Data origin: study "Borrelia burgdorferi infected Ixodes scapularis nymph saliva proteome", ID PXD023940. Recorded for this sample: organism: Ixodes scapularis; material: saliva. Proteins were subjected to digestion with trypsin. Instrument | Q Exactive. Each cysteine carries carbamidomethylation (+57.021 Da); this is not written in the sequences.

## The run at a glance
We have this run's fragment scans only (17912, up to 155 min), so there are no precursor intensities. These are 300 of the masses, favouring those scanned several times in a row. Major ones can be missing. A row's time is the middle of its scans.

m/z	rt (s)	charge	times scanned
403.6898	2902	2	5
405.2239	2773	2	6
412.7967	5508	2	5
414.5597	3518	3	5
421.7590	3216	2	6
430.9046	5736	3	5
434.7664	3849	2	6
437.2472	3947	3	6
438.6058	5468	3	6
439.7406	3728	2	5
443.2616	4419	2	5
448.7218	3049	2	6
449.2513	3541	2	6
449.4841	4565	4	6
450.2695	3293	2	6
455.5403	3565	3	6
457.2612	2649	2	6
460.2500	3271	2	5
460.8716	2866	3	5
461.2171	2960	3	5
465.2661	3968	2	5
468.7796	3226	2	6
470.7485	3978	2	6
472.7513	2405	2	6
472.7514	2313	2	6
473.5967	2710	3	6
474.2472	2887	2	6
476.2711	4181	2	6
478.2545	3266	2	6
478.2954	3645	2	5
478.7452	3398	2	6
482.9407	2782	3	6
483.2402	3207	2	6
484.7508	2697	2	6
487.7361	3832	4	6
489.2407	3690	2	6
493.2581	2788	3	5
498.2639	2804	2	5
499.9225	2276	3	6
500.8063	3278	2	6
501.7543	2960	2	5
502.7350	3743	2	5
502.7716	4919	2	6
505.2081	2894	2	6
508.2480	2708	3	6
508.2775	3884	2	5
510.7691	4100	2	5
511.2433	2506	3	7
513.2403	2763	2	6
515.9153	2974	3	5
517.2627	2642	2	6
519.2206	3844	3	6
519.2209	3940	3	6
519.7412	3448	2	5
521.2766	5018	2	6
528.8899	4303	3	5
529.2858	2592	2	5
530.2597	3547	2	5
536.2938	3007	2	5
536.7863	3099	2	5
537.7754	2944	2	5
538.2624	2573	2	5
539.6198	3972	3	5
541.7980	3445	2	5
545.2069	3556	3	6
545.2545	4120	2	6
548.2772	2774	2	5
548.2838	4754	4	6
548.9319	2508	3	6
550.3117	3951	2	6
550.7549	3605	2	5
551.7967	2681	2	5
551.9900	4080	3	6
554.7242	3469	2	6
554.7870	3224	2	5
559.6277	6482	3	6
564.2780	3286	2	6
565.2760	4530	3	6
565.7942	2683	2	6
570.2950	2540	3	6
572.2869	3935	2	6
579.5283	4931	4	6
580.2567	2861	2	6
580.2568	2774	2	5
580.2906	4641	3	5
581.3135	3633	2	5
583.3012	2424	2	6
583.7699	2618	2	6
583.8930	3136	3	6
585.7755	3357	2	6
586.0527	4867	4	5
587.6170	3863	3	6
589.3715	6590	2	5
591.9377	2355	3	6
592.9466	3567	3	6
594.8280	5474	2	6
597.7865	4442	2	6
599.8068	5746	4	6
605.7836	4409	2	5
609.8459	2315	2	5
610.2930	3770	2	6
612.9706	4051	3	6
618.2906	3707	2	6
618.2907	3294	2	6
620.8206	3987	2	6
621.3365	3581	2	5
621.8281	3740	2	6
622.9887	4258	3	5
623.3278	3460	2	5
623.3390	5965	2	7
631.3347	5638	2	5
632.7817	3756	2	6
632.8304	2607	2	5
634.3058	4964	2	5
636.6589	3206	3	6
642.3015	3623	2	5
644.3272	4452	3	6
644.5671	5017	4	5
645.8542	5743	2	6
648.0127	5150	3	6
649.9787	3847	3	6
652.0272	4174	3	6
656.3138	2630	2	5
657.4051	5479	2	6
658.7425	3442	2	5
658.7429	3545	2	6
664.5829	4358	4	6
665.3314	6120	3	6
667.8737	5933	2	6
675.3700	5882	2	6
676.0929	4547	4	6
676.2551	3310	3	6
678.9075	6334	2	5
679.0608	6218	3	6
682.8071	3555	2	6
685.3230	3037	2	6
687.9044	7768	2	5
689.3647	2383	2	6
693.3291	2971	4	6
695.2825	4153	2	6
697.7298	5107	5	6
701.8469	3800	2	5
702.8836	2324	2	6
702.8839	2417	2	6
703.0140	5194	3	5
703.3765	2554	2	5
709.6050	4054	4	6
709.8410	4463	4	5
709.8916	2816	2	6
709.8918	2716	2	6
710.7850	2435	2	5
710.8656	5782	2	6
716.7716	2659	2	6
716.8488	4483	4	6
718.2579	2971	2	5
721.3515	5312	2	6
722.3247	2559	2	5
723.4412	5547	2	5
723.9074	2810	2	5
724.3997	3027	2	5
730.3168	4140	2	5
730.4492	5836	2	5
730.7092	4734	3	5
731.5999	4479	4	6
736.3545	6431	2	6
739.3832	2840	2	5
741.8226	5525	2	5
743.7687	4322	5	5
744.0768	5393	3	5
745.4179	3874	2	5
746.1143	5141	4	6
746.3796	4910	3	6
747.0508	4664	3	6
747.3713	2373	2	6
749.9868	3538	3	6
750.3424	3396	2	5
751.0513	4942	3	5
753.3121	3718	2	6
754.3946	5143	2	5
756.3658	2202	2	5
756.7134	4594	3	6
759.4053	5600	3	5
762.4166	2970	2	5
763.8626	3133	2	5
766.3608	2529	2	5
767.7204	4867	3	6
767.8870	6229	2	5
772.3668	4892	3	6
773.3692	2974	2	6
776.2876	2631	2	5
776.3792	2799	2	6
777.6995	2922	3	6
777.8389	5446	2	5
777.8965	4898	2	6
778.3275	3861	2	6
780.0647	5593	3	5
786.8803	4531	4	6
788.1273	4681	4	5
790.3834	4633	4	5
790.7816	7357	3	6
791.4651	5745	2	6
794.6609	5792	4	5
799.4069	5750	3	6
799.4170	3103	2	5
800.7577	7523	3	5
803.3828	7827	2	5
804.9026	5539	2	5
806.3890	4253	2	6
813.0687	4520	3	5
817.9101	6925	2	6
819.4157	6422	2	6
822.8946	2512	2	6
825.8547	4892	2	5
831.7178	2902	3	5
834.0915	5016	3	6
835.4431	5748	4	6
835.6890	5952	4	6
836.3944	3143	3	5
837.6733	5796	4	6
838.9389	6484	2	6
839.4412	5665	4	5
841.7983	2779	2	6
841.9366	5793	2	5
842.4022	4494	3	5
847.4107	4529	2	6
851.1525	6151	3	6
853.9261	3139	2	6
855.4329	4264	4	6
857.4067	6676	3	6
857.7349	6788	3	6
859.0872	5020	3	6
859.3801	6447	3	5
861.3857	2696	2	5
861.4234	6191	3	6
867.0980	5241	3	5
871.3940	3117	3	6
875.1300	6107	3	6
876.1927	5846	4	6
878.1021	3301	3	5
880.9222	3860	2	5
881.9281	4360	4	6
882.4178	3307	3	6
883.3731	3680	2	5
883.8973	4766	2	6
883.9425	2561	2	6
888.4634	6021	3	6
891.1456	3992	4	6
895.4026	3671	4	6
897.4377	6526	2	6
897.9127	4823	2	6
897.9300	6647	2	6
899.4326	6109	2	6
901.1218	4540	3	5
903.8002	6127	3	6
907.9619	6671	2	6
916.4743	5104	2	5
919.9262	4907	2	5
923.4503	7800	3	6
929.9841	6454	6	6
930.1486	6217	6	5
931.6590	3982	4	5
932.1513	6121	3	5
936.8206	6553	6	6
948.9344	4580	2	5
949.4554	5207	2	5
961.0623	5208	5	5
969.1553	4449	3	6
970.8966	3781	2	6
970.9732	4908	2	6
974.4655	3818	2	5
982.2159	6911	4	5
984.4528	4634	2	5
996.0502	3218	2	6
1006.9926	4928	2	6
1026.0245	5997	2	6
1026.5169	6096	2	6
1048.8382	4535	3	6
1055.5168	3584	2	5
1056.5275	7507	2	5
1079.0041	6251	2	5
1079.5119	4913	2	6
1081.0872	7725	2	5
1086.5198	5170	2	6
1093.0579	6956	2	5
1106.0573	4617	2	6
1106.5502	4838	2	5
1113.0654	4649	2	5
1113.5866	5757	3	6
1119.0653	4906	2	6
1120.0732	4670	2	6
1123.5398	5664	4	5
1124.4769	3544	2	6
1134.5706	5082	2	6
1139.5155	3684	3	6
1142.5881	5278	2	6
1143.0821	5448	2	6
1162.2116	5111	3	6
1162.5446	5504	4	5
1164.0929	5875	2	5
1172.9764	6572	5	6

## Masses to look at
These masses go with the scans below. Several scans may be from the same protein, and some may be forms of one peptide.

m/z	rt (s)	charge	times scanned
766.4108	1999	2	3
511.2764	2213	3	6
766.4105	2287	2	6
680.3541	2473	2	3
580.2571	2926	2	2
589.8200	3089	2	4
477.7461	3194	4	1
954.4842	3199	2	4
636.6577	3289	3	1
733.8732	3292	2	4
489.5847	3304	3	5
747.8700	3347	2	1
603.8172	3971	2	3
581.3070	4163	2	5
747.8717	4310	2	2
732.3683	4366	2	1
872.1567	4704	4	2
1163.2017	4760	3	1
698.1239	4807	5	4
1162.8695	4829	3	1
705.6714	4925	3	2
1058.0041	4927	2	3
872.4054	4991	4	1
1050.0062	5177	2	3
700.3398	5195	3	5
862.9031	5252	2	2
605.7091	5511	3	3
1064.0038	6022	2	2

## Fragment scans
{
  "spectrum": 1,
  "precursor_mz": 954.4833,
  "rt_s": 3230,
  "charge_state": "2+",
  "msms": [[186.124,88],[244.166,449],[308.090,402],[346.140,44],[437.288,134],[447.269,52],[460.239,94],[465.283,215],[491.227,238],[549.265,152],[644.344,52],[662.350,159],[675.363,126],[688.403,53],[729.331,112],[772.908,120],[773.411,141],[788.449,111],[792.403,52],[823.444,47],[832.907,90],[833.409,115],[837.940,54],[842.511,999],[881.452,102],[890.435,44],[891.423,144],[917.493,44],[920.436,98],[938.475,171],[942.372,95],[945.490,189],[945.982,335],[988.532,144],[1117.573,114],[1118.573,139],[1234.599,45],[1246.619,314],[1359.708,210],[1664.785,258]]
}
Peptide: FSEGKLEEAELSKSEPK
Certainty: very high
Identified fragments: 244.166 (y2), 945.982 (prec-NH3^2+), 1246.619 (y11), 1664.785 (b15), 1359.708 (y12), 945.490 (prec-H2O^2+), 662.350 (b6), 549.265 (b5), 988.532 (y9), 773.411 (y14^2+ M+1), 1118.573 (y10 M+1), 675.363 (y6), 772.908 (y14^2+), 833.409 (b15^2+ M+1), 1117.573 (y10), 788.449 (y7), 920.436 (b8), 460.239 (y4), 832.907 (b15^2+), 186.124 (int GK), 644.344 (b6-H2O), 346.140 (b3-H2O), 917.493 (y8)

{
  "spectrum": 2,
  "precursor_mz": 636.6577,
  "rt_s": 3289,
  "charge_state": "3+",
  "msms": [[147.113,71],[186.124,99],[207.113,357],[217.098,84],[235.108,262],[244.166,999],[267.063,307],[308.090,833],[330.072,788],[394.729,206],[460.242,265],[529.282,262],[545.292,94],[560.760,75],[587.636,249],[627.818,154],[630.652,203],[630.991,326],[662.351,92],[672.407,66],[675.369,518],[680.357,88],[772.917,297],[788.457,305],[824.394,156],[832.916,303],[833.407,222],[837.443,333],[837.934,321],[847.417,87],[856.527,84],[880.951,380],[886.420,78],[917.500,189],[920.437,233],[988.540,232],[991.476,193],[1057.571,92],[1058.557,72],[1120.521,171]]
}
Same neutral mass as scan 1, in a different charge state. The peaks in common include scan 1's b15^2+, y2, y4, y6, y7, y8, y9 and y14^2+.
Peptide: FSEGKLEEAELSKSEPK
Certainty: very high
Identified fragments: 244.166 (y2), 675.369 (y6), 880.951 (y16^2+), 207.113 (a2), 837.443 (y15^2+), 630.991 (prec-NH3^3+), 788.457 (y7), 832.916 (b15^2+), 772.917 (y14^2+), 460.242 (y4), 235.108 (b2), 587.636 (y16^3+), 920.437 (b8), 988.540 (y9), 394.729 (y7^2+), 630.652 (prec-H2O^3+), 991.476 (b9), 917.500 (y8), 1120.521 (b10), 824.394 (b15-NH3^2+), 186.124 (int GK), 662.351 (b6), 680.357 (y12^2+), 217.098 (b2-H2O), 560.760 (b10^2+), 147.113 (y1)

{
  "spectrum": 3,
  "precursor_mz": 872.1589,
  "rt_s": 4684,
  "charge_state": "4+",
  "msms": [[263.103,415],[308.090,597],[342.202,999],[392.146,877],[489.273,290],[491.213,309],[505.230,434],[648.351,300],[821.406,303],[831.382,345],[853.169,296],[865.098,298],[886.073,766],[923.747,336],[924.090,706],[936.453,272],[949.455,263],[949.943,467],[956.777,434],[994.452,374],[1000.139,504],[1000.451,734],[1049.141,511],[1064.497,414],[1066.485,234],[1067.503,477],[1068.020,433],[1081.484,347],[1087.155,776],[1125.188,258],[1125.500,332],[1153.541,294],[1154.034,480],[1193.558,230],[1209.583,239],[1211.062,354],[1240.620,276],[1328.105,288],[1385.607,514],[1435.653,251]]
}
Peptide: IIDFEVDSFNGDHVHVGEHEFNYHSTEALK
Certainty: high
Identified fragments: 342.202 (b3), 392.146 (int DFE), 1087.155 (y28^3+), 924.090 (y24^3+ M+1), 1154.034 (y20^2+ M+1), 1067.503 (y18^2+), 505.230 (int IDFE), 956.777 (y25^3+), 831.382 (y14^2+), 923.747 (y24^3+), 491.213 (int DFEV), 648.351 (y6), 1153.541 (y20^2+), 489.273 (b4), 949.455 (y16^2+), 1209.583 (y10)

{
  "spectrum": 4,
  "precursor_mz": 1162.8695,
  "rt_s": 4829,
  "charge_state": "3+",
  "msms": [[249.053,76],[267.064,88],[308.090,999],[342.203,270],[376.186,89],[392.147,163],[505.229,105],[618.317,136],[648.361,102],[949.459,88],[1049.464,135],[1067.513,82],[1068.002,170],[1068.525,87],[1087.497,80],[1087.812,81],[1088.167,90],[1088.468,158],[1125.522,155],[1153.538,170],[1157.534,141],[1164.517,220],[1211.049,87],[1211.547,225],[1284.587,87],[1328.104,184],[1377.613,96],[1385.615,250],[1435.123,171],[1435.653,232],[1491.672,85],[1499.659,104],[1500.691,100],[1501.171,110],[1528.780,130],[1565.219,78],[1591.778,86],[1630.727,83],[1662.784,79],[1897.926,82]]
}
Relative to scan 3, the neutral mass is about 0.98 Da heavier. Shared peaks include scan 3's b3, y6, y16^2+, y18^2+ and y20^2+.
Peptide: IIDFEVDSFN(+0.98)GDHVHVGEHEFNYHSTEALK
Certainty: high
Identified fragments: 342.203 (b3), 1385.615 (y24^2+), 1211.547 (y21^2+ M+1), 1164.517 (b10-NH3), 1328.104 (y23^2+), 1153.538 (y20^2+), 392.147 (int DFE), 618.317 (b5), 505.229 (int IDFE), 1499.659 (y26^2+), 648.361 (y6), 376.186 (int IDF), 949.459 (y16^2+), 1284.587 (y22^2+), 1211.049 (y21^2+), 1630.727 (y28^2+), 1067.513 (y18^2+)

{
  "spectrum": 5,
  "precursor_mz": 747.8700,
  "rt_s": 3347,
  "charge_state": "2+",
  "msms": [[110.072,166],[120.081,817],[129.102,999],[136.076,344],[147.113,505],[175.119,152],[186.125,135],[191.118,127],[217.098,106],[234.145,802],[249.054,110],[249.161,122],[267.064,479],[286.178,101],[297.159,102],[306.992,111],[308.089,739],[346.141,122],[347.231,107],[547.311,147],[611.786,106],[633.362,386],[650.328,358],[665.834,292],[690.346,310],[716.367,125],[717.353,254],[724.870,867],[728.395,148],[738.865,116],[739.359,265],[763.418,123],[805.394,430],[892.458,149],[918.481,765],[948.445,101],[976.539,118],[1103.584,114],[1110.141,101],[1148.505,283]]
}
Peptide: (+27.99)-FSEGKLEEAELSK
Certainty: low
Identified fragments: 129.102 (y1-H2O), 120.081 (F immonium), 234.145 (y2), 918.481 (y8), 147.113 (y1), 805.394 (y7), 690.346 (b6), 1148.505 (b10), 739.359 (prec-NH3^2+), 547.311 (y5), 186.125 (int GK), 738.865 (prec-H2O^2+), 1103.584 (y10), 347.231 (y3), 948.445 (b8)

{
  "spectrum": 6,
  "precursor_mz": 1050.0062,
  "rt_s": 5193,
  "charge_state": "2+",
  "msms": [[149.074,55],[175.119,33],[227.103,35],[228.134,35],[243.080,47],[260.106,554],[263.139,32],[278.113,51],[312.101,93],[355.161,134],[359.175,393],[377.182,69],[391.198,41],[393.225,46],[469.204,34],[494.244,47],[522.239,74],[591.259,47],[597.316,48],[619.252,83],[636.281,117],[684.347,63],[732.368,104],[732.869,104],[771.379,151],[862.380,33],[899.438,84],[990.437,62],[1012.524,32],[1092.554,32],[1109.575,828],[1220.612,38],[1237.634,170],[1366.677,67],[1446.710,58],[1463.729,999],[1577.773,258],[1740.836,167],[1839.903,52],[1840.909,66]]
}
Peptide: MQVYNPEQPLQSSGFAFR
Certainty: very high
Identified fragments: 1463.729 (y13), 1109.575 (y10), 260.106 (b2), 359.175 (b3), 1577.773 (y14), 1237.634 (y11), 1740.836 (y15), 771.379 (y7), 355.161 (int PEQ), 636.281 (b5), 732.368 (y13^2+), 732.869 (y13^2+ M+1), 899.438 (y8), 619.252 (b5-NH3), 522.239 (b4), 377.182 (int VYN), 1366.677 (y12), 1840.909 (y16 M+1), 684.347 (y6), 990.437 (b8), 1446.710 (y13-NH3), 1839.903 (y16), 278.113 (int YN), 597.316 (y5), 494.244 (a4), 243.080 (b2-NH3), 393.225 (y3), 391.198 (int QVY), 1220.612 (y11-NH3), 227.103 (int PE), 228.134 (int QV), 469.204 (int NPEQ), 175.119 (y1), 862.380 (b7), 1012.524 (y9), 263.139 (int VY), 1092.554 (y10-NH3)

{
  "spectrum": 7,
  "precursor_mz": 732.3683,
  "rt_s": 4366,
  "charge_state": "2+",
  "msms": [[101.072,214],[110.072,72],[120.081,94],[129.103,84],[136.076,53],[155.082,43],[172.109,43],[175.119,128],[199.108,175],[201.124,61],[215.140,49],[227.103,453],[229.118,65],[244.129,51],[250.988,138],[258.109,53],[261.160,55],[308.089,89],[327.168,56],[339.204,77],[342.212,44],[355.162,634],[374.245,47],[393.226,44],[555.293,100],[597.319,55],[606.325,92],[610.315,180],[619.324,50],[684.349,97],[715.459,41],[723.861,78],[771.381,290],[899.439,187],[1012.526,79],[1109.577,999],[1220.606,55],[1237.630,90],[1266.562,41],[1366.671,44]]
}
Compared with scan 6, this peptide measures about 635.28 Da lighter. Shared peaks include that scan's y5, y6, y7, y8, y9, y10, y11 and y12. Moved by the same mass: scan 6's b7 to 227.103 (b2 here), b8 to 355.162 (b3 here).
Peptide: PEQPLQSSGFAFR
Certainty: very high
Identified fragments: 1109.577 (y10), 355.162 (b3), 227.103 (b2), 771.381 (y7), 101.072 (Q immonium), 899.439 (y8), 610.315 (y11-H2O^2+), 199.108 (a2), 175.119 (y1), 555.293 (y10^2+), 684.349 (y6), 120.081 (F immonium), 1237.630 (y11), 1012.526 (y9), 723.861 (prec-NH3^2+), 339.204 (int QPL), 327.168 (a3), 1220.606 (y11-NH3), 597.319 (y5), 258.109 (int EQ), 619.324 (y11^2+), 393.226 (y3), 1366.671 (y12)

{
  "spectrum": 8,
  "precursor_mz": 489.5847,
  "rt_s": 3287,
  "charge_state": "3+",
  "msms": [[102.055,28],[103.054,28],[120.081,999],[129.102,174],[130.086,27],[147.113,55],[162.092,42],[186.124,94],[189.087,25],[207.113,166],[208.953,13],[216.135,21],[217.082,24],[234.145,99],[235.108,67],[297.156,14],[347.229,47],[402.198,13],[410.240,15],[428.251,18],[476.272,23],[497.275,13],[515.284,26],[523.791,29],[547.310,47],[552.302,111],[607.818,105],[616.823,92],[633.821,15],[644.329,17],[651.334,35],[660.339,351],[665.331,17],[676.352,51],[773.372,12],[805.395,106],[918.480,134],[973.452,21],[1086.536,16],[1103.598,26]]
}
Compared with scan 2, this peptide measures about 441.22 Da lighter. Shared peaks include that scan's b2 and y1. Moved by the same mass, divided by the ion's charge: scan 2's y6 to 234.145 (y2 here), y7 to 347.229 (y3 here), y8 to 476.272 (y4 here), y9 to 547.310 (y5 here), y14^2+ to 552.302 (y10^2+ here).
Peptide: FSEGKLEEAELSK
Certainty: very high
Identified fragments: 120.081 (F immonium), 660.339 (y12^2+), 129.102 (y1-H2O), 207.113 (a2), 918.480 (y8), 552.302 (y10^2+), 805.395 (y7), 607.818 (y11-H2O^2+), 234.145 (y2), 186.124 (int GK), 616.823 (y11^2+), 235.108 (b2), 147.113 (y1), 676.352 (y6), 347.229 (y3), 547.310 (y5), 651.334 (y12-H2O^2+), 523.791 (y9^2+), 102.055 (E immonium), 130.086 (y1-NH3), 1103.598 (y10), 189.087 (int SE-CO), 217.082 (int SE), 476.272 (y4), 216.135 (y2-H2O), 428.251 (int EGKL), 402.198 (int SEGK)

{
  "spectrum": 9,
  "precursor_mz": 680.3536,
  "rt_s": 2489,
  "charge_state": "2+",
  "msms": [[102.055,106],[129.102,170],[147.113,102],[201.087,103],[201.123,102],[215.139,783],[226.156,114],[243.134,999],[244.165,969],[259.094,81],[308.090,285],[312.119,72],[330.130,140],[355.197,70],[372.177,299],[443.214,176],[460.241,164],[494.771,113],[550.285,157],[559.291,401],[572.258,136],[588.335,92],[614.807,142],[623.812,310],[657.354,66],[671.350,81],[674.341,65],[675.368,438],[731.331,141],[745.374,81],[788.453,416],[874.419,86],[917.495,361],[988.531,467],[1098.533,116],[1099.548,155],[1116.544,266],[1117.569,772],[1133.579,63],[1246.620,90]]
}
Compared with scan 2, this peptide measures about 548.26 Da lighter. The peaks in common include scan 2's y1, y2, y4, y6, y7, y8 and y9. Shifted by that mass: that scan's b8 to 372.177 (b3 here), b9 to 443.214 (b4 here), b10 to 572.258 (b5 here).
Peptide: LEEAELSKSEPK
Certainty: very high
Identified fragments: 243.134 (b2), 244.165 (y2), 215.139 (a2), 1117.569 (y10), 988.531 (y9), 675.368 (y6), 788.453 (y7), 559.291 (y10^2+), 917.495 (y8), 623.812 (y11^2+), 372.177 (b3), 1116.544 (b10), 443.214 (b4), 129.102 (y1-H2O), 460.241 (y4), 550.285 (y10-H2O^2+), 614.807 (y11-H2O^2+), 330.130 (int EEA), 572.258 (b5), 1098.533 (b10-H2O), 226.156 (y2-H2O), 494.771 (y9^2+), 102.055 (E immonium), 201.087 (int EA), 147.113 (y1), 201.123 (int LS), 588.335 (y5), 1246.620 (y11), 671.350 (prec-H2O^2+), 259.094 (int EE), 312.119 (int EEA-H2O), 355.197 (y3-H2O), 657.354 (y6-H2O)

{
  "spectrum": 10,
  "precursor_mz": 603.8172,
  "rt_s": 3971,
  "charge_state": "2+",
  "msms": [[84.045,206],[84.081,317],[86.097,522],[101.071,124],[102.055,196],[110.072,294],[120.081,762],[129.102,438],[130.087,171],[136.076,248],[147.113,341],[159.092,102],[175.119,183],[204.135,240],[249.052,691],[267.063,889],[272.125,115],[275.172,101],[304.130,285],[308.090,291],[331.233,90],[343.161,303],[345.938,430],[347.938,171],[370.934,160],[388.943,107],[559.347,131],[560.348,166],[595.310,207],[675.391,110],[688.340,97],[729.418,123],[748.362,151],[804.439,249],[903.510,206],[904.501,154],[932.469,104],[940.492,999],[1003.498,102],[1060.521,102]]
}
Peptide: (+27.99)-QFVERPFAGK
Certainty: high
Identified fragments: 120.081 (F immonium), 129.102 (y1-H2O), 147.113 (y1), 84.081 (K-NH3 immonium), 304.130 (b2), 804.439 (y7), 204.135 (y2), 595.310 (prec-NH3^2+), 84.045 (E-H2O immonium), 903.510 (y8), 102.055 (E immonium), 130.087 (y1-NH3), 101.071 (Q immonium), 675.391 (y6), 932.469 (b7), 1003.498 (b8), 1060.521 (b9), 275.172 (y3), 688.340 (b5)

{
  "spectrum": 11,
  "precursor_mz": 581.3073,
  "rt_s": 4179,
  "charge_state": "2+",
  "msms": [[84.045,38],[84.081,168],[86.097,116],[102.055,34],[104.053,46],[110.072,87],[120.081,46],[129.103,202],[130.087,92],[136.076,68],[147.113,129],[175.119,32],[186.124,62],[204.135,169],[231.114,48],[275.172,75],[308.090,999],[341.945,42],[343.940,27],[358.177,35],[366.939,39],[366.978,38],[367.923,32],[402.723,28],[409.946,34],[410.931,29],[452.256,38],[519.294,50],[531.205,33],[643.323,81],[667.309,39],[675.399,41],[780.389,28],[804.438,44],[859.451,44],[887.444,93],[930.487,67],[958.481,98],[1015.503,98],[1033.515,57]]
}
Compared with scan 10, the neutral mass is about 45.02 Da lighter. Shared peaks include that scan's y1, y2, y3, y6 and y7. Shifted by that mass: scan 10's b5 to 643.323, b7 to 887.444, b8 to 958.481, b9 to 1015.503.
Peptide: (-17.03)-QFVERPFAGK
Certainty: very high
Identified fragments: 129.103 (y1-H2O), 204.135 (y2), 84.081 (K-NH3 immonium), 147.113 (y1), 1015.503 (b9), 958.481 (b8), 887.444 (b7), 130.087 (y1-NH3), 643.323 (b5), 275.172 (y3), 930.487 (a8), 186.124 (y2-H2O), 519.294 (y5), 231.114 (a2), 120.081 (F immonium), 859.451 (a7), 804.438 (y7), 675.399 (y6), 452.256 (y8^2+), 84.045 (a1), 358.177 (b3), 102.055 (E immonium), 402.723 (y7^2+)

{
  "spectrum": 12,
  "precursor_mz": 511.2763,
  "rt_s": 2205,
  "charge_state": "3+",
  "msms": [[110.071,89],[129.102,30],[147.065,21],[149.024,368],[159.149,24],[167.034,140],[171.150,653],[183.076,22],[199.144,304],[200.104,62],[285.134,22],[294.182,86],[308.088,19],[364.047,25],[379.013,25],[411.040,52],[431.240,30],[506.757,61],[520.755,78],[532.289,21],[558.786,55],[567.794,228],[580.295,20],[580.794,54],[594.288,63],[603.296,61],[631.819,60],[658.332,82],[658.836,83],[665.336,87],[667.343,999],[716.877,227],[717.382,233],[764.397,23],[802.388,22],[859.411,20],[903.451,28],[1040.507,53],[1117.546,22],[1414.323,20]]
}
Peptide: VVAQPRPDHTHFK
Certainty: very high
Identified fragments: 667.343 (y11^2+), 171.150 (a2), 199.144 (b2), 717.382 (y12^2+ M+1), 567.794 (y9^2+), 716.877 (y12^2+), 110.071 (H immonium), 294.182 (y2), 658.836 (y11-NH3^2+), 658.332 (y11-H2O^2+), 200.104 (int AQ), 603.296 (int PRPDH), 631.819 (y10^2+), 558.786 (y9-H2O^2+), 129.102 (y1-H2O), 431.240 (y3), 1117.546 (y9-NH3), 285.134 (int HF), 532.289 (y4)

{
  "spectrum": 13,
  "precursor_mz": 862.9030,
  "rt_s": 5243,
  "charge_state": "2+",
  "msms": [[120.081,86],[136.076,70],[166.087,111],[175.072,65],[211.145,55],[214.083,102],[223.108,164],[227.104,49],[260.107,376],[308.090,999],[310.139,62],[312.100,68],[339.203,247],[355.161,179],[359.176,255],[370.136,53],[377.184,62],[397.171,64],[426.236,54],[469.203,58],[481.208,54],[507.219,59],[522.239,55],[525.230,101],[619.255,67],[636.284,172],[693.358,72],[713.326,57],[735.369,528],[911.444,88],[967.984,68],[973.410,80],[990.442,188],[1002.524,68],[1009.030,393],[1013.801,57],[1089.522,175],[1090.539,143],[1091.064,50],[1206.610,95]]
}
Compared with scan 6, the neutral mass is about 374.21 Da lighter. The peaks in common include that scan's b2, b3, b4, b5 and b8. Moved by the same mass: that scan's y5 to 223.108 (y2 here), y6 to 310.139 (y3 here), y7 to 397.171 (y4 here), y8 to 525.230 (y5 here), y10 to 735.369 (y7 here).
Peptide: MQVYNPEQPLQSSGF
Certainty: very high
Identified fragments: 735.369 (y7), 260.107 (b2), 359.176 (b3), 339.203 (int QPL), 990.442 (b8), 355.161 (int PEQ), 1089.522 (y10), 636.284 (b5), 223.108 (y2), 166.087 (y1), 525.230 (y5), 120.081 (F immonium), 973.410 (b8-NH3), 693.358 (int PEQPLQ), 136.076 (Y immonium), 619.255 (b5-NH3), 175.072 (int SS), 397.171 (y4), 310.139 (y3), 377.184 (int VYN), 507.219 (y5-H2O), 469.203 (int NPEQ), 211.145 (int PL), 522.239 (b4), 426.236 (int PLQS), 227.104 (int PE)

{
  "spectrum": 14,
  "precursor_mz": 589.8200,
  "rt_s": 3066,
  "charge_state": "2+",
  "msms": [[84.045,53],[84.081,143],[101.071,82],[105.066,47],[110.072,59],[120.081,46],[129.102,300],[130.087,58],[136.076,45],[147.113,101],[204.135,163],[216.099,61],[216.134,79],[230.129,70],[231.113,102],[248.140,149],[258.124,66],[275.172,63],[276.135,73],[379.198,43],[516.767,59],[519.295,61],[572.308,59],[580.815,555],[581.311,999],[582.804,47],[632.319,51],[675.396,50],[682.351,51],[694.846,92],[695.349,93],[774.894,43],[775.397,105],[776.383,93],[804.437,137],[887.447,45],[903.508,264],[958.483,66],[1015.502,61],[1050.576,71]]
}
Compared with scan 11, the neutral mass is about 17.03 Da heavier. Shared peaks include scan 11's y1, y2, y3, y5, y6 and y7.
Peptide: QFVERPFAGK
Certainty: very high
Identified fragments: 581.311 (prec-NH3^2+), 580.815 (prec-H2O^2+), 129.102 (y1-H2O), 903.508 (y8), 204.135 (y2), 248.140 (a2), 84.081 (K-NH3 immonium), 804.437 (y7), 147.113 (y1), 101.071 (a1), 276.135 (b2), 1050.576 (y9), 258.124 (b2-H2O), 958.483 (b8-NH3), 275.172 (y3), 1015.502 (b9-NH3), 519.295 (y5), 516.767 (b9^2+), 130.087 (y1-NH3), 84.045 (E-H2O immonium), 675.396 (y6), 120.081 (F immonium), 887.447 (b7-NH3)

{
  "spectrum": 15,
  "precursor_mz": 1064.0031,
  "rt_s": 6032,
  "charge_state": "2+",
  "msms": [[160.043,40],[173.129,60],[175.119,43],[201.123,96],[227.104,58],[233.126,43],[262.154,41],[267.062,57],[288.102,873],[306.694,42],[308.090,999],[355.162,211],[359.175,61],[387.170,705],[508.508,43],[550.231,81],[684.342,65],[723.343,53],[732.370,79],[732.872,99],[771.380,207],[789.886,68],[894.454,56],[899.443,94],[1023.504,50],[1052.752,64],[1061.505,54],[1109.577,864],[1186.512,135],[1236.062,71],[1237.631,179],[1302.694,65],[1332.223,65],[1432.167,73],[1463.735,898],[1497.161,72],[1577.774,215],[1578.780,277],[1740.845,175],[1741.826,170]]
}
Against scan 6, the neutral mass is about 27.99 Da heavier. Shared peaks include that scan's y7, y8, y10, y11, y13, y13^2+, y14 and y15. Shifted by that mass: scan 6's b2 to 288.102, b3 to 387.170, b4 to 550.231.
Peptide: (+27.99)-MQVYNPEQPLQSSGFAFR
Certainty: high
Identified fragments: 1463.735 (y13), 288.102 (b2), 1109.577 (y10), 387.170 (b3), 1578.780 (y14 M+1), 1577.774 (y14), 355.162 (int PEQ), 771.380 (y7), 1237.631 (y11), 1740.845 (y15), 732.872 (y13^2+ M+1), 899.443 (y8), 550.231 (b4), 732.370 (y13^2+), 684.342 (y6), 359.175 (a3), 227.104 (int PE), 175.119 (y1), 160.043 (b1)

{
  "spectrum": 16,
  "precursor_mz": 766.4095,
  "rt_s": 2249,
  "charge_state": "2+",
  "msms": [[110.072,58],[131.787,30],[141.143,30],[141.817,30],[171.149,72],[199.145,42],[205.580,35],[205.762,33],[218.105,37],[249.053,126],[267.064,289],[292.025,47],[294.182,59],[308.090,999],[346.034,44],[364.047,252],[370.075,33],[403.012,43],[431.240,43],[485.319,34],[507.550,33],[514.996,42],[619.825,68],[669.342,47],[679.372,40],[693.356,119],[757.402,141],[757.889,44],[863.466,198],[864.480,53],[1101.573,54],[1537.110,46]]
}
The same neutral mass as scan 12, at another charge. Shared peaks include scan 12's b2, y2 and y3.
Peptide: VVAQPRPDHTHFK
Certainty: high
Identified fragments: 863.466 (b8), 757.402 (prec-H2O^2+), 693.356 (b12^2+), 171.149 (a2), 619.825 (b11^2+), 294.182 (y2), 110.072 (H immonium), 1101.573 (b10), 669.342 (y5), 757.889 (prec-NH3^2+), 431.240 (y3), 199.145 (b2)

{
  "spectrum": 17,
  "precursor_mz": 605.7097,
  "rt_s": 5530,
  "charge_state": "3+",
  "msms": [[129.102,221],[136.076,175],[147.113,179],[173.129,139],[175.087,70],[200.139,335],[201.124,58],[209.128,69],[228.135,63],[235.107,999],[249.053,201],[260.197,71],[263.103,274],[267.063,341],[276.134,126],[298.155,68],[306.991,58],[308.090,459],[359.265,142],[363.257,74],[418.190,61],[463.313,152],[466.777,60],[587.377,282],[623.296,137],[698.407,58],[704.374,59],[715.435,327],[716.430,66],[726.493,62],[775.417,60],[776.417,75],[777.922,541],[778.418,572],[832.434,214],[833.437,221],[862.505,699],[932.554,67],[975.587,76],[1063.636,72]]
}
Peptide: NLKKGVLSIFQLDLVK
Certainty: high
Identified fragments: 862.505 (y7), 200.139 (a2), 715.435 (y6), 587.377 (y5), 129.102 (y1-H2O), 147.113 (y1), 359.265 (y3), 975.587 (y8), 228.135 (b2), 698.407 (y6-NH3)

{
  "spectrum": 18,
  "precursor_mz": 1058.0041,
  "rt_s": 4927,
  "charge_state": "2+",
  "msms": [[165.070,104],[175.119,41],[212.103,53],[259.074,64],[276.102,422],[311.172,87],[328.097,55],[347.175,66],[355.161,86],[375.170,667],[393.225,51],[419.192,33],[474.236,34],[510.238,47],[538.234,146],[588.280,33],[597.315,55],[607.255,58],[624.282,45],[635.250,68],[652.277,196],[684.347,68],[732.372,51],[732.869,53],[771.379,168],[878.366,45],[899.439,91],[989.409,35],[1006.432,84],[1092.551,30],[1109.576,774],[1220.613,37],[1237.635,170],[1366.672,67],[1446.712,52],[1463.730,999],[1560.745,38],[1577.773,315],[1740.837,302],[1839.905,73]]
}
Relative to scan 6, this peptide measures about 16.00 Da heavier. Recurring here: that scan's y10, y11, y12, y13, y13^2+, y14, y15 and y16. Shifted by that mass: that scan's b2 to 276.102, b3 to 375.170, b4 to 538.234, b5 to 652.277, b7 to 878.366.
Peptide: M(+15.99)QVYNPEQPLQSSGFAFR
Certainty: very high
Identified fragments: 1463.730 (y13), 1109.576 (y10), 375.170 (b3), 276.102 (b2), 1577.773 (y14), 1740.837 (y15), 652.277 (b5), 1237.635 (y11), 771.379 (y7), 538.234 (b4), 899.439 (y8), 311.172 (b3-CH4SO), 355.161 (int PEQ), 1006.432 (b8), 1839.905 (y16), 684.347 (y6), 635.250 (b5-NH3), 1366.672 (y12), 347.175 (a3), 259.074 (b2-NH3), 597.315 (y5), 732.869 (y13^2+ M+1), 212.103 (b2-CH4SO), 1446.712 (y13-NH3), 393.225 (y3), 732.372 (y13^2+), 510.238 (a4), 624.282 (a5), 878.366 (b7), 175.119 (y1), 1560.745 (y14-NH3), 1220.613 (y11-NH3), 989.409 (b8-NH3), 474.236 (b4-CH4SO), 588.280 (b5-CH4SO), 1092.551 (y10-NH3)

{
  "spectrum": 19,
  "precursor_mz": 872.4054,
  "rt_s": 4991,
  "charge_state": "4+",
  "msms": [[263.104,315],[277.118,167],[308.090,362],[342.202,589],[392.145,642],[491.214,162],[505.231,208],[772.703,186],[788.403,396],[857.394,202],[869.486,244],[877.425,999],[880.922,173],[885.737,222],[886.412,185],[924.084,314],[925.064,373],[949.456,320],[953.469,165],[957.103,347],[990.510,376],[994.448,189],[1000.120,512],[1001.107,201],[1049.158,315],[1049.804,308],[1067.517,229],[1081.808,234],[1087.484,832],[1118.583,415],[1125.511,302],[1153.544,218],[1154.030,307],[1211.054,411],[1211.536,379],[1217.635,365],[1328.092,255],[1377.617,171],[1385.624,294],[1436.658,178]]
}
The same neutral mass as scan 4, at another charge, but 3 min later. Shared peaks include scan 4's b3, y16^2+, y18^2+, y20^2+, y21^2+, y23^2+ and y24^2+.
Peptide: IIDFEVDSFN(+0.98)GDHVHVGEHEFNYHSTEALK
Certainty: high
Identified fragments: 1087.484 (y28^3+), 392.145 (int DFE), 342.202 (b3), 1000.120 (y26^3+), 1211.054 (y21^2+), 957.103 (y25^3+), 949.456 (y16^2+), 1049.158 (y27^3+), 924.084 (y24^3+), 1385.624 (y24^2+), 1328.092 (y23^2+), 1067.517 (y18^2+), 885.737 (y23^3+), 1153.544 (y20^2+), 505.231 (int IDFE), 880.922 (y15^2+), 491.214 (int DFEV)

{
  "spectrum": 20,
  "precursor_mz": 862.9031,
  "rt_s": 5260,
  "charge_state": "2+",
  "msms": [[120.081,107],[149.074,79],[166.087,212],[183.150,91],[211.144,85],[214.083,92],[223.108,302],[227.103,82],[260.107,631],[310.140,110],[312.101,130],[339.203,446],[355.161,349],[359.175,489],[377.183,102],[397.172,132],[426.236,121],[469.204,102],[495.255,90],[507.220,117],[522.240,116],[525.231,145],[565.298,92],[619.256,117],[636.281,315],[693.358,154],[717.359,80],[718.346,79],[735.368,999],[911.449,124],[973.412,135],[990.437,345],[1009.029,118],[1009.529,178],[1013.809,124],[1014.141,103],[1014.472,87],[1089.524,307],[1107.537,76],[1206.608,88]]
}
The same precursor as scan 13 and at about the same time. Shared peaks include scan 13's b8, y1, y2, y3, y4, y5, y7 and y10.
Peptide: MQVYNPEQPLQSSGF
Certainty: very high
Identified fragments: 735.368 (y7), 260.107 (b2), 359.175 (b3), 339.203 (int QPL), 355.161 (int PEQ), 990.437 (b8), 636.281 (b5), 1089.524 (y10), 223.108 (y2), 166.087 (y1), 693.358 (int PEQPLQ), 525.231 (y5), 973.412 (b8-NH3), 397.172 (y4), 426.236 (int PLQS), 507.220 (y5-H2O), 619.256 (b5-NH3), 522.240 (b4), 310.140 (y3), 120.081 (F immonium), 377.183 (int VYN), 469.204 (int NPEQ), 565.298 (int PEQPL), 183.150 (int PL-CO), 211.144 (int PL), 227.103 (int PE), 717.359 (y7-H2O), 718.346 (y7-NH3)

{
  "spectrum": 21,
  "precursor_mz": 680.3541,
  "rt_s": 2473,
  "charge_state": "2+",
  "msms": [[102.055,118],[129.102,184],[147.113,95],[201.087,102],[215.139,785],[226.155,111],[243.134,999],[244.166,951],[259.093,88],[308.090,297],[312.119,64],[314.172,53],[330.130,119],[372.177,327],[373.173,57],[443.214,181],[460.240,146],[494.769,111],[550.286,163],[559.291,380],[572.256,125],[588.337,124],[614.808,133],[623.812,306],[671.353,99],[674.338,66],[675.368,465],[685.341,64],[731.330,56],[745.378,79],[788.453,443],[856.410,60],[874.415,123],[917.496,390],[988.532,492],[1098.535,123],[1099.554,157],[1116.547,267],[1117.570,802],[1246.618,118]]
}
Same precursor as scan 9 and at about the same time. Recurring here: scan 9's y7, y8, y9, y9^2+, y10, y10^2+, y11 and y11^2+.
Peptide: LEEAELSKSEPK
Certainty: very high
Identified fragments: 243.134 (b2), 244.166 (y2), 1117.570 (y10), 215.139 (a2), 988.532 (y9), 675.368 (y6), 788.453 (y7), 917.496 (y8), 559.291 (y10^2+), 372.177 (b3), 623.812 (y11^2+), 1116.547 (b10), 129.102 (y1-H2O), 443.214 (b4), 550.286 (y10-H2O^2+), 460.240 (y4), 614.808 (y11-H2O^2+), 572.256 (b5), 588.337 (y5), 1098.535 (b10-H2O), 330.130 (int EEA), 102.055 (E immonium), 1246.618 (y11), 226.155 (y2-H2O), 494.769 (y9^2+), 201.087 (int EA), 671.353 (prec-H2O^2+), 147.113 (y1), 259.093 (int EE), 685.341 (b6), 312.119 (int EEA-H2O), 314.172 (int AEL)

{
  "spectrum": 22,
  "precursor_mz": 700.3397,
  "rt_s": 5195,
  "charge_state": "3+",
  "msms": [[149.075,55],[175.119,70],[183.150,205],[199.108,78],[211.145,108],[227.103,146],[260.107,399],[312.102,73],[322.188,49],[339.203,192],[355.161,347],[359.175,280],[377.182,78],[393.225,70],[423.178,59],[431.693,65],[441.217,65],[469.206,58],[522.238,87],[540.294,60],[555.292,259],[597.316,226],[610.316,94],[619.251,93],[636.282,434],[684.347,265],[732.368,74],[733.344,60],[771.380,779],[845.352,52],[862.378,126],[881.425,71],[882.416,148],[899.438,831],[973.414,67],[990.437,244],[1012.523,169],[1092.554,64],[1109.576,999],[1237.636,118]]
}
The same neutral mass as scan 6, in a different charge state and at about the same time. The peaks in common include scan 6's y5, y6, y7, y8, y9, y10, y11 and y13^2+.
Peptide: MQVYNPEQPLQSSGFAFR
Certainty: very high
Identified fragments: 1109.576 (y10), 899.438 (y8), 771.380 (y7), 636.282 (b5), 260.107 (b2), 355.161 (int PEQ), 359.175 (b3), 684.347 (y6), 555.292 (y10^2+), 990.437 (b8), 597.316 (y5), 183.150 (int PL-CO), 339.203 (int QPL), 1012.523 (y9), 882.416 (y8-NH3), 227.103 (int PE), 862.378 (b7), 1237.636 (y11), 211.145 (int PL), 610.316 (y11-H2O^2+), 619.251 (b5-NH3), 522.238 (b4), 199.108 (int PE-CO), 377.182 (int VYN), 732.368 (y13^2+), 881.425 (y8-H2O), 393.225 (y3), 175.119 (y1), 973.414 (b8-NH3), 441.217 (y8-H2O^2+), 1092.554 (y10-NH3), 540.294 (y4), 469.206 (int NPEQ), 845.352 (b7-NH3), 322.188 (y2)

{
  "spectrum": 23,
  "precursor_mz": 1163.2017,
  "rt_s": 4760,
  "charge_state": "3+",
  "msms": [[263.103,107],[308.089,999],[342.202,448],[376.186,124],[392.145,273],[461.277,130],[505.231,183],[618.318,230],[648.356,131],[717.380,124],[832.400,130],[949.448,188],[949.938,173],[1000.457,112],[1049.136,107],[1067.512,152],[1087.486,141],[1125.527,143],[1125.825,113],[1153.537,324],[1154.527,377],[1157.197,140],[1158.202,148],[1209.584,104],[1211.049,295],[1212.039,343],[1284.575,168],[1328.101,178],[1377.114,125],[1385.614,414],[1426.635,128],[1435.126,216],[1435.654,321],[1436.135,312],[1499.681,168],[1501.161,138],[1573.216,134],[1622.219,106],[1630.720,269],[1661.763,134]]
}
Peptide: IIDFEVDSFN(+0.98)GDHVHVGEHEFNYHSTEALK as its M+1 isotope
Certainty: high
Identified fragments: 342.202 (b3), 1385.614 (y24^2+), 1153.537 (y20^2+), 1211.049 (y21^2+), 392.145 (int DFE), 1630.720 (y28^2+), 618.318 (b5), 1435.126 (y25^2+), 949.448 (y16^2+), 505.231 (int IDFE), 1328.101 (y23^2+), 1284.575 (y22^2+), 1499.681 (y26^2+), 1067.512 (y18^2+), 1087.486 (y28^3+), 1157.197 (prec-NH3^3+), 1661.763 (y14), 1573.216 (y27^2+), 648.356 (y6), 832.400 (b7), 1426.635 (y25-NH3^2+), 1377.114 (y24-NH3^2+), 717.380 (b6), 376.186 (int IDF), 263.103 (int DF), 1049.136 (y27^3+), 1622.219 (y28-NH3^2+), 1209.584 (y10)

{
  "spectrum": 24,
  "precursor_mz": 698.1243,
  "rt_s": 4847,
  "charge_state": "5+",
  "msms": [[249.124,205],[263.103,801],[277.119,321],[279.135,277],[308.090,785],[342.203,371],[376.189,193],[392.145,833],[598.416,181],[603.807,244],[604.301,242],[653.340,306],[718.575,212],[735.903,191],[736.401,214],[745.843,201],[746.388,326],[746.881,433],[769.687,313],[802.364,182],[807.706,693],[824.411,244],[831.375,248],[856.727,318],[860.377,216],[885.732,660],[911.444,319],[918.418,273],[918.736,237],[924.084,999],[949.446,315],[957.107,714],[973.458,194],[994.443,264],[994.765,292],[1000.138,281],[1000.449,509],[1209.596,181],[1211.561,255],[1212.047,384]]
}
The same neutral mass as scan 19, at another charge, but 2 min earlier. Shared peaks include scan 19's b3, y16^2+, y23^3+, y24^3+ and y25^3+.
Peptide: IIDFEVDSFN(+0.98)GDHVHVGEHEFNYHSTEALK
Certainty: moderate
Identified fragments: 924.084 (y24^3+), 392.145 (int DFE), 957.107 (y25^3+), 807.706 (y21^3+), 885.732 (y23^3+), 342.203 (b3), 856.727 (y22^3+), 949.446 (y16^2+), 831.375 (y14^2+), 745.843 (b13^2+), 376.189 (int IDF), 1209.596 (y10)

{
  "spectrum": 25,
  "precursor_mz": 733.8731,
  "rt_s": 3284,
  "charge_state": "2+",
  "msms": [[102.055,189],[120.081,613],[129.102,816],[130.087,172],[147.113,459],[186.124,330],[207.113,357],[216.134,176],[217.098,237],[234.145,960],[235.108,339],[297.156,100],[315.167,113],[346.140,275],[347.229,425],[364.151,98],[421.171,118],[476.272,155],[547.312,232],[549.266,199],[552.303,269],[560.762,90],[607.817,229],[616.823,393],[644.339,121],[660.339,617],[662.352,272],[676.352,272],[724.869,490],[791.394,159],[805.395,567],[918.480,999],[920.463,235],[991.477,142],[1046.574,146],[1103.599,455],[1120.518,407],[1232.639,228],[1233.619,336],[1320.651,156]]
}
The same neutral mass as scan 8, in a different charge state and at about the same time. Shared peaks include scan 8's y5, y6, y7, y8, y10, y10^2+, y11^2+ and y12^2+.
Peptide: FSEGKLEEAELSK
Certainty: very high
Identified fragments: 918.480 (y8), 234.145 (y2), 129.102 (y1-H2O), 660.339 (y12^2+), 120.081 (F immonium), 805.395 (y7), 724.869 (prec-H2O^2+), 147.113 (y1), 1103.599 (y10), 347.229 (y3), 1120.518 (b10), 616.823 (y11^2+), 207.113 (a2), 235.108 (b2), 186.124 (int GK), 346.140 (b3-H2O), 662.352 (b6), 676.352 (y6), 552.303 (y10^2+), 217.098 (b2-H2O), 547.312 (y5), 607.817 (y11-H2O^2+), 1232.639 (y11), 549.266 (b5), 102.055 (E immonium), 216.134 (y2-H2O), 130.087 (y1-NH3), 791.394 (b7), 476.272 (y4), 1046.574 (y9), 991.477 (b9), 644.339 (b6-H2O), 421.171 (b4), 315.167 (int EGK), 297.156 (int EGK-H2O), 364.151 (b3), 560.762 (b10^2+)

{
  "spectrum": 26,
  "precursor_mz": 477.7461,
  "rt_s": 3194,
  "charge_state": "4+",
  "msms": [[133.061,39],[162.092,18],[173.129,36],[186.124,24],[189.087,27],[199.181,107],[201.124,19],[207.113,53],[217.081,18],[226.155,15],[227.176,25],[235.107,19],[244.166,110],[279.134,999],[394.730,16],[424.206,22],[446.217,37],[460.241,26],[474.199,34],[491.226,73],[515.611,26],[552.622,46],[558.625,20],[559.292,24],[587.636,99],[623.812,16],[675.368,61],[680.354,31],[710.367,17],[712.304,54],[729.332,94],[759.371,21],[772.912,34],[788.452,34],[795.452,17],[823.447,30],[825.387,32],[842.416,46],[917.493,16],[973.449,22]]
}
Same neutral mass as scan 1, in a different charge state. The peaks in common include scan 1's y2, y4, y6, y7, y8 and y14^2+.
Peptide: FSEGKLEEAELSKSEPK
Certainty: very high
Identified fragments: 244.166 (y2), 587.636 (y16^3+), 675.368 (y6), 207.113 (a2), 788.452 (y7), 772.912 (y14^2+), 680.354 (y12^2+), 515.611 (y14^3+), 460.241 (y4), 559.292 (y10^2+), 558.625 (y15^3+), 235.107 (b2), 394.730 (y7^2+), 623.812 (y11^2+), 917.493 (y8), 226.155 (y2-H2O)

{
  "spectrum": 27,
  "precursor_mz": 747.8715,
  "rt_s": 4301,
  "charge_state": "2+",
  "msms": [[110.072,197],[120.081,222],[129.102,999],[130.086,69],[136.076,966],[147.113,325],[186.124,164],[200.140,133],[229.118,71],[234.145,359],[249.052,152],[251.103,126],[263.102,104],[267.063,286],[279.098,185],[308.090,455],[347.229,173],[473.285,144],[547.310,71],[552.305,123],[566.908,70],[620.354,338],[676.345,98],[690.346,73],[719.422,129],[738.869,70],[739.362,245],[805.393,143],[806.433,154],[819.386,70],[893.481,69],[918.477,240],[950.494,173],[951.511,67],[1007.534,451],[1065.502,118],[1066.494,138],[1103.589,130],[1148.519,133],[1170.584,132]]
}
Against scan 8, the neutral mass is about 28.00 Da heavier. Shared peaks include that scan's y2, y3, y5, y6, y7, y8, y10 and y10^2+. Moved by the same mass: scan 8's b2 to 263.102.
Peptide: (+27.99)-FSEGKLEEAELSK
Certainty: high
Identified fragments: 129.102 (y1-H2O), 234.145 (y2), 147.113 (y1), 739.362 (prec-NH3^2+), 918.477 (y8), 120.081 (F immonium), 347.229 (y3), 805.393 (y7), 1148.519 (b10), 1103.589 (y10), 552.305 (y10^2+), 263.102 (b2), 676.345 (y6), 690.346 (b6), 547.310 (y5), 819.386 (b7), 738.869 (prec-H2O^2+), 130.086 (y1-NH3)

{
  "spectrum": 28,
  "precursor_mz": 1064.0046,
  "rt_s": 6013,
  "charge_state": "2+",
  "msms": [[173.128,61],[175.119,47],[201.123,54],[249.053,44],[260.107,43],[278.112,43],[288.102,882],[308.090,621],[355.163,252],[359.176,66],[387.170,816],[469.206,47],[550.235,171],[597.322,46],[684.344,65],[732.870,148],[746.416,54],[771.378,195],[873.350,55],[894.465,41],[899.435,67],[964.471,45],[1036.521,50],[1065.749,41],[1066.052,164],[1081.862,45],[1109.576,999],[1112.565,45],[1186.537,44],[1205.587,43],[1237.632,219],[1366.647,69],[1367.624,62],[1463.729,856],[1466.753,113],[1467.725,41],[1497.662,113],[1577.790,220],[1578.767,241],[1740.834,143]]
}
The same precursor as scan 15 and at about the same time. The peaks in common include that scan's y1, y6, y7, y8, y10, y11, y13 and y15.
Peptide: (+27.99)-MQVYNPEQPLQSSGFAFR
Certainty: high
Identified fragments: 1109.576 (y10), 288.102 (b2), 1463.729 (y13), 387.170 (b3), 355.163 (int PEQ), 1237.632 (y11), 771.378 (y7), 550.235 (b4), 1740.834 (y15), 899.435 (y8), 359.176 (a3), 684.344 (y6), 873.350 (b7-NH3), 175.119 (y1), 469.206 (int NPEQ), 260.107 (a2), 278.112 (int YN)

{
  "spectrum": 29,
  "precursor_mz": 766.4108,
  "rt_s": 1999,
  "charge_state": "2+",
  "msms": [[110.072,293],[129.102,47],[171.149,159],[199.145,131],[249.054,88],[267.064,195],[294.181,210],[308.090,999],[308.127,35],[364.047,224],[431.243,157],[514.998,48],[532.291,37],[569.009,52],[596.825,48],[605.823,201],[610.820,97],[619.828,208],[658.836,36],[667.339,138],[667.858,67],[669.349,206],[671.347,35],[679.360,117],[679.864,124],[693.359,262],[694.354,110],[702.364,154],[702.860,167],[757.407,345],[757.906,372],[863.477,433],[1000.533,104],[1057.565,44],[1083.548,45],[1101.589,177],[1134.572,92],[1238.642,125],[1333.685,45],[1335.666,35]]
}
Same neutral mass as scan 12, in a different charge state, but 3 min earlier. The peaks in common include scan 12's b2, y2, y3, y4 and y11^2+.
Peptide: VVAQPRPDHTHFK
Certainty: very high
Identified fragments: 863.477 (b8), 757.906 (prec-NH3^2+), 757.407 (prec-H2O^2+), 110.072 (H immonium), 693.359 (b12^2+), 294.181 (y2), 619.828 (b11^2+), 669.349 (y5), 1101.589 (b10), 171.149 (a2), 431.243 (y3), 667.339 (y11^2+), 199.145 (b2), 1238.642 (b11), 1000.533 (b9), 610.820 (b11-H2O^2+), 1134.572 (y9), 129.102 (y1-H2O), 1333.685 (y11), 532.291 (y4), 658.836 (y11-NH3^2+)

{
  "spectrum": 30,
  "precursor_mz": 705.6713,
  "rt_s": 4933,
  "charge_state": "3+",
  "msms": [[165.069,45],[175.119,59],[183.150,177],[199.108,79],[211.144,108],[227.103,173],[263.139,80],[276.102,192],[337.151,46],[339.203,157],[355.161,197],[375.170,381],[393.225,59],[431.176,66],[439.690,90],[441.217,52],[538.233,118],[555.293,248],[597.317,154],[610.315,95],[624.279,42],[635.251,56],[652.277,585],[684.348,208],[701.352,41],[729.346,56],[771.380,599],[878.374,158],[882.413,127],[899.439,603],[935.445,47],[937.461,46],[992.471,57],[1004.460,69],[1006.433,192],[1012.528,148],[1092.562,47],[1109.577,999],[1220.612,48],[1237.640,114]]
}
Same neutral mass as scan 18, in a different charge state and at about the same time. Recurring here: that scan's y1, y3, y5, y6, y7, y8, y10 and y11.
Peptide: M(+15.99)QVYNPEQPLQSSGFAFR
Certainty: very high
Identified fragments: 1109.577 (y10), 899.439 (y8), 771.380 (y7), 652.277 (b5), 375.170 (b3), 555.293 (y10^2+), 684.348 (y6), 355.161 (int PEQ), 276.102 (b2), 1006.433 (b8), 183.150 (int PL-CO), 227.103 (int PE), 878.374 (b7), 339.203 (int QPL), 597.317 (y5), 1012.528 (y9), 882.413 (y8-NH3), 538.233 (b4), 1237.640 (y11), 211.144 (int PL), 610.315 (y11-H2O^2+), 263.139 (int VY), 199.108 (int PE-CO), 175.119 (y1), 393.225 (y3), 635.251 (b5-NH3), 441.217 (y8-H2O^2+), 1220.612 (y11-NH3), 337.151 (int PEQ-H2O), 624.279 (a5)

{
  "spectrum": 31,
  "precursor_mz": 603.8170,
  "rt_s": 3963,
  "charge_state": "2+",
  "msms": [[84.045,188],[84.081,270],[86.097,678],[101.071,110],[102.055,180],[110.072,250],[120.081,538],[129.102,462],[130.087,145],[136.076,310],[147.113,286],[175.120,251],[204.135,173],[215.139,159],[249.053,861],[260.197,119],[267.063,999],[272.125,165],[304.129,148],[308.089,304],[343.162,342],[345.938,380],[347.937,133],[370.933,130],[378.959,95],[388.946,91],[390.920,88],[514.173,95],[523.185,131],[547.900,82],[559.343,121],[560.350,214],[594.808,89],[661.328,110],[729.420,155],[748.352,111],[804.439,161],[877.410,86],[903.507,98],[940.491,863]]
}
Peptide: (+27.99)-QFVERPFAGK
Certainty: very low
Identified fragments: 120.081 (F immonium), 129.102 (y1-H2O), 147.113 (y1), 84.081 (K-NH3 immonium), 84.045 (E-H2O immonium), 102.055 (E immonium), 204.135 (y2), 804.439 (y7), 304.129 (b2), 130.087 (y1-NH3), 101.071 (Q immonium), 903.507 (y8), 594.808 (prec-H2O^2+)

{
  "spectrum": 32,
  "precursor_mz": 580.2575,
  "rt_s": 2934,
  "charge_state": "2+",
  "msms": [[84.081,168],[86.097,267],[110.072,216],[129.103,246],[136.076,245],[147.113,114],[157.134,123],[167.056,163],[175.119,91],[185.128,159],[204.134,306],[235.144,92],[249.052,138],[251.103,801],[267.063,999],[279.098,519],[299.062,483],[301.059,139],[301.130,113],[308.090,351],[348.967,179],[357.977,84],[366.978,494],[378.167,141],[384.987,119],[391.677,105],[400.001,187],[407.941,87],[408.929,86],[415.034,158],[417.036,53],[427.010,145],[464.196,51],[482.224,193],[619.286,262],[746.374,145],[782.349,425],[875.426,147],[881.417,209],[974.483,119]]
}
Peptide: DYVYHYN(+0.98)GK
Certainty: high
Identified fragments: 251.103 (a2), 279.098 (b2), 782.349 (y6), 204.134 (y2), 619.286 (y5), 129.103 (y1-H2O), 136.076 (Y immonium), 110.072 (H immonium), 881.417 (y7), 482.224 (y4), 84.081 (K-NH3 immonium), 378.167 (b3), 147.113 (y1), 391.677 (y6^2+), 464.196 (int YHY)

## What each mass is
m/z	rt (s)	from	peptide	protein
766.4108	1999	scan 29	VVAQPRPDHTHFK	Putative vitellogenin-2 (A0A4D5RG15)
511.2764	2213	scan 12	VVAQPRPDHTHFK	Putative vitellogenin-2 (A0A4D5RG15)
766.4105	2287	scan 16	VVAQPRPDHTHFK	Putative vitellogenin-2 (A0A4D5RG15)
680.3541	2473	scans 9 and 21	LEEAELSKSEPK	Putative vitellogenin-2 (A0A4D5RG15)
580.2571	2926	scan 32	DYVYHYN(+0.98)GK	Putative vitellogenin-2 (A0A4D5RG15)
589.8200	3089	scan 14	QFVERPFAGK	Putative vitellogenin-2 (A0A4D5RG15)
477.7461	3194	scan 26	FSEGKLEEAELSKSEPK	Putative vitellogenin-2 (A0A4D5RG15)
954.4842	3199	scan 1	FSEGKLEEAELSKSEPK	Putative vitellogenin-2 (A0A4D5RG15)
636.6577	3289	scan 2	FSEGKLEEAELSKSEPK	Putative vitellogenin-2 (A0A4D5RG15)
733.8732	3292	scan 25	FSEGKLEEAELSK	Putative vitellogenin-2 (A0A4D5RG15)
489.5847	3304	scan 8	FSEGKLEEAELSK	Putative vitellogenin-2 (A0A4D5RG15)
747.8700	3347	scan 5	(+27.99)-FSEGKLEEAELSK (uncertain)	Putative vitellogenin-2 (A0A4D5RG15), if the peptide is right
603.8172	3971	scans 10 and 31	(+27.99)-QFVERPFAGK	Putative vitellogenin-2 (A0A4D5RG15)
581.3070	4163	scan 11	(-17.03)-QFVERPFAGK	Putative vitellogenin-2 (A0A4D5RG15)
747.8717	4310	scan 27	(+27.99)-FSEGKLEEAELSK	Putative vitellogenin-2 (A0A4D5RG15)
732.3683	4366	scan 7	PEQPLQSSGFAFR	Putative vitellogenin-2 (A0A4D5RG15)
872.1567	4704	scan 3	IIDFEVDSFNGDHVHVGEHEFNYHSTEALK	Putative vitellogenin-2 (A0A4D5RG15)
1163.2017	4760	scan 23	IIDFEVDSFN(+0.98)GDHVHVGEHEFNYHSTEALK as its M+1 isotope	Putative vitellogenin-2 (A0A4D5RG15)
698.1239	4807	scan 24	IIDFEVDSFN(+0.98)GDHVHVGEHEFNYHSTEALK (uncertain)	Putative vitellogenin-2 (A0A4D5RG15), if the peptide is right
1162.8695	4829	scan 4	IIDFEVDSFN(+0.98)GDHVHVGEHEFNYHSTEALK	Putative vitellogenin-2 (A0A4D5RG15)
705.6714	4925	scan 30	M(+15.99)QVYNPEQPLQSSGFAFR	Putative vitellogenin-2 (A0A4D5RG15)
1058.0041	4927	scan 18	M(+15.99)QVYNPEQPLQSSGFAFR	Putative vitellogenin-2 (A0A4D5RG15)
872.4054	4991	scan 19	IIDFEVDSFN(+0.98)GDHVHVGEHEFNYHSTEALK	Putative vitellogenin-2 (A0A4D5RG15)
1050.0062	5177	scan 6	MQVYNPEQPLQSSGFAFR	Putative vitellogenin-2 (A0A4D5RG15)
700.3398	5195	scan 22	MQVYNPEQPLQSSGFAFR	Putative vitellogenin-2 (A0A4D5RG15)
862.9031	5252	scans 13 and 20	MQVYNPEQPLQSSGF	Putative vitellogenin-2 (A0A4D5RG15)
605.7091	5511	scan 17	NLKKGVLSIFQLDLVK	Putative vitellogenin-2 (A0A4D5RG15)
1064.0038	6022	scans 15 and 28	(+27.99)-MQVYNPEQPLQSSGFAFR	Putative vitellogenin-2 (A0A4D5RG15)

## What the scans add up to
- Scans 1, 2, 3, 4, 6, 7, 8, 9, 10, 11, 12, 13, 14, 15, 16, 17, 18, 19, 20, 21, 22, 23, 25, 26, 27, 28, 29, 30 and 32: 11 peptides of Putative vitellogenin-2 (A0A4D5RG15). These scans cover residues 23-49, 52-121 and 125-140 of its 1537 residues. Scans 5, 24 and 31 may belong here too.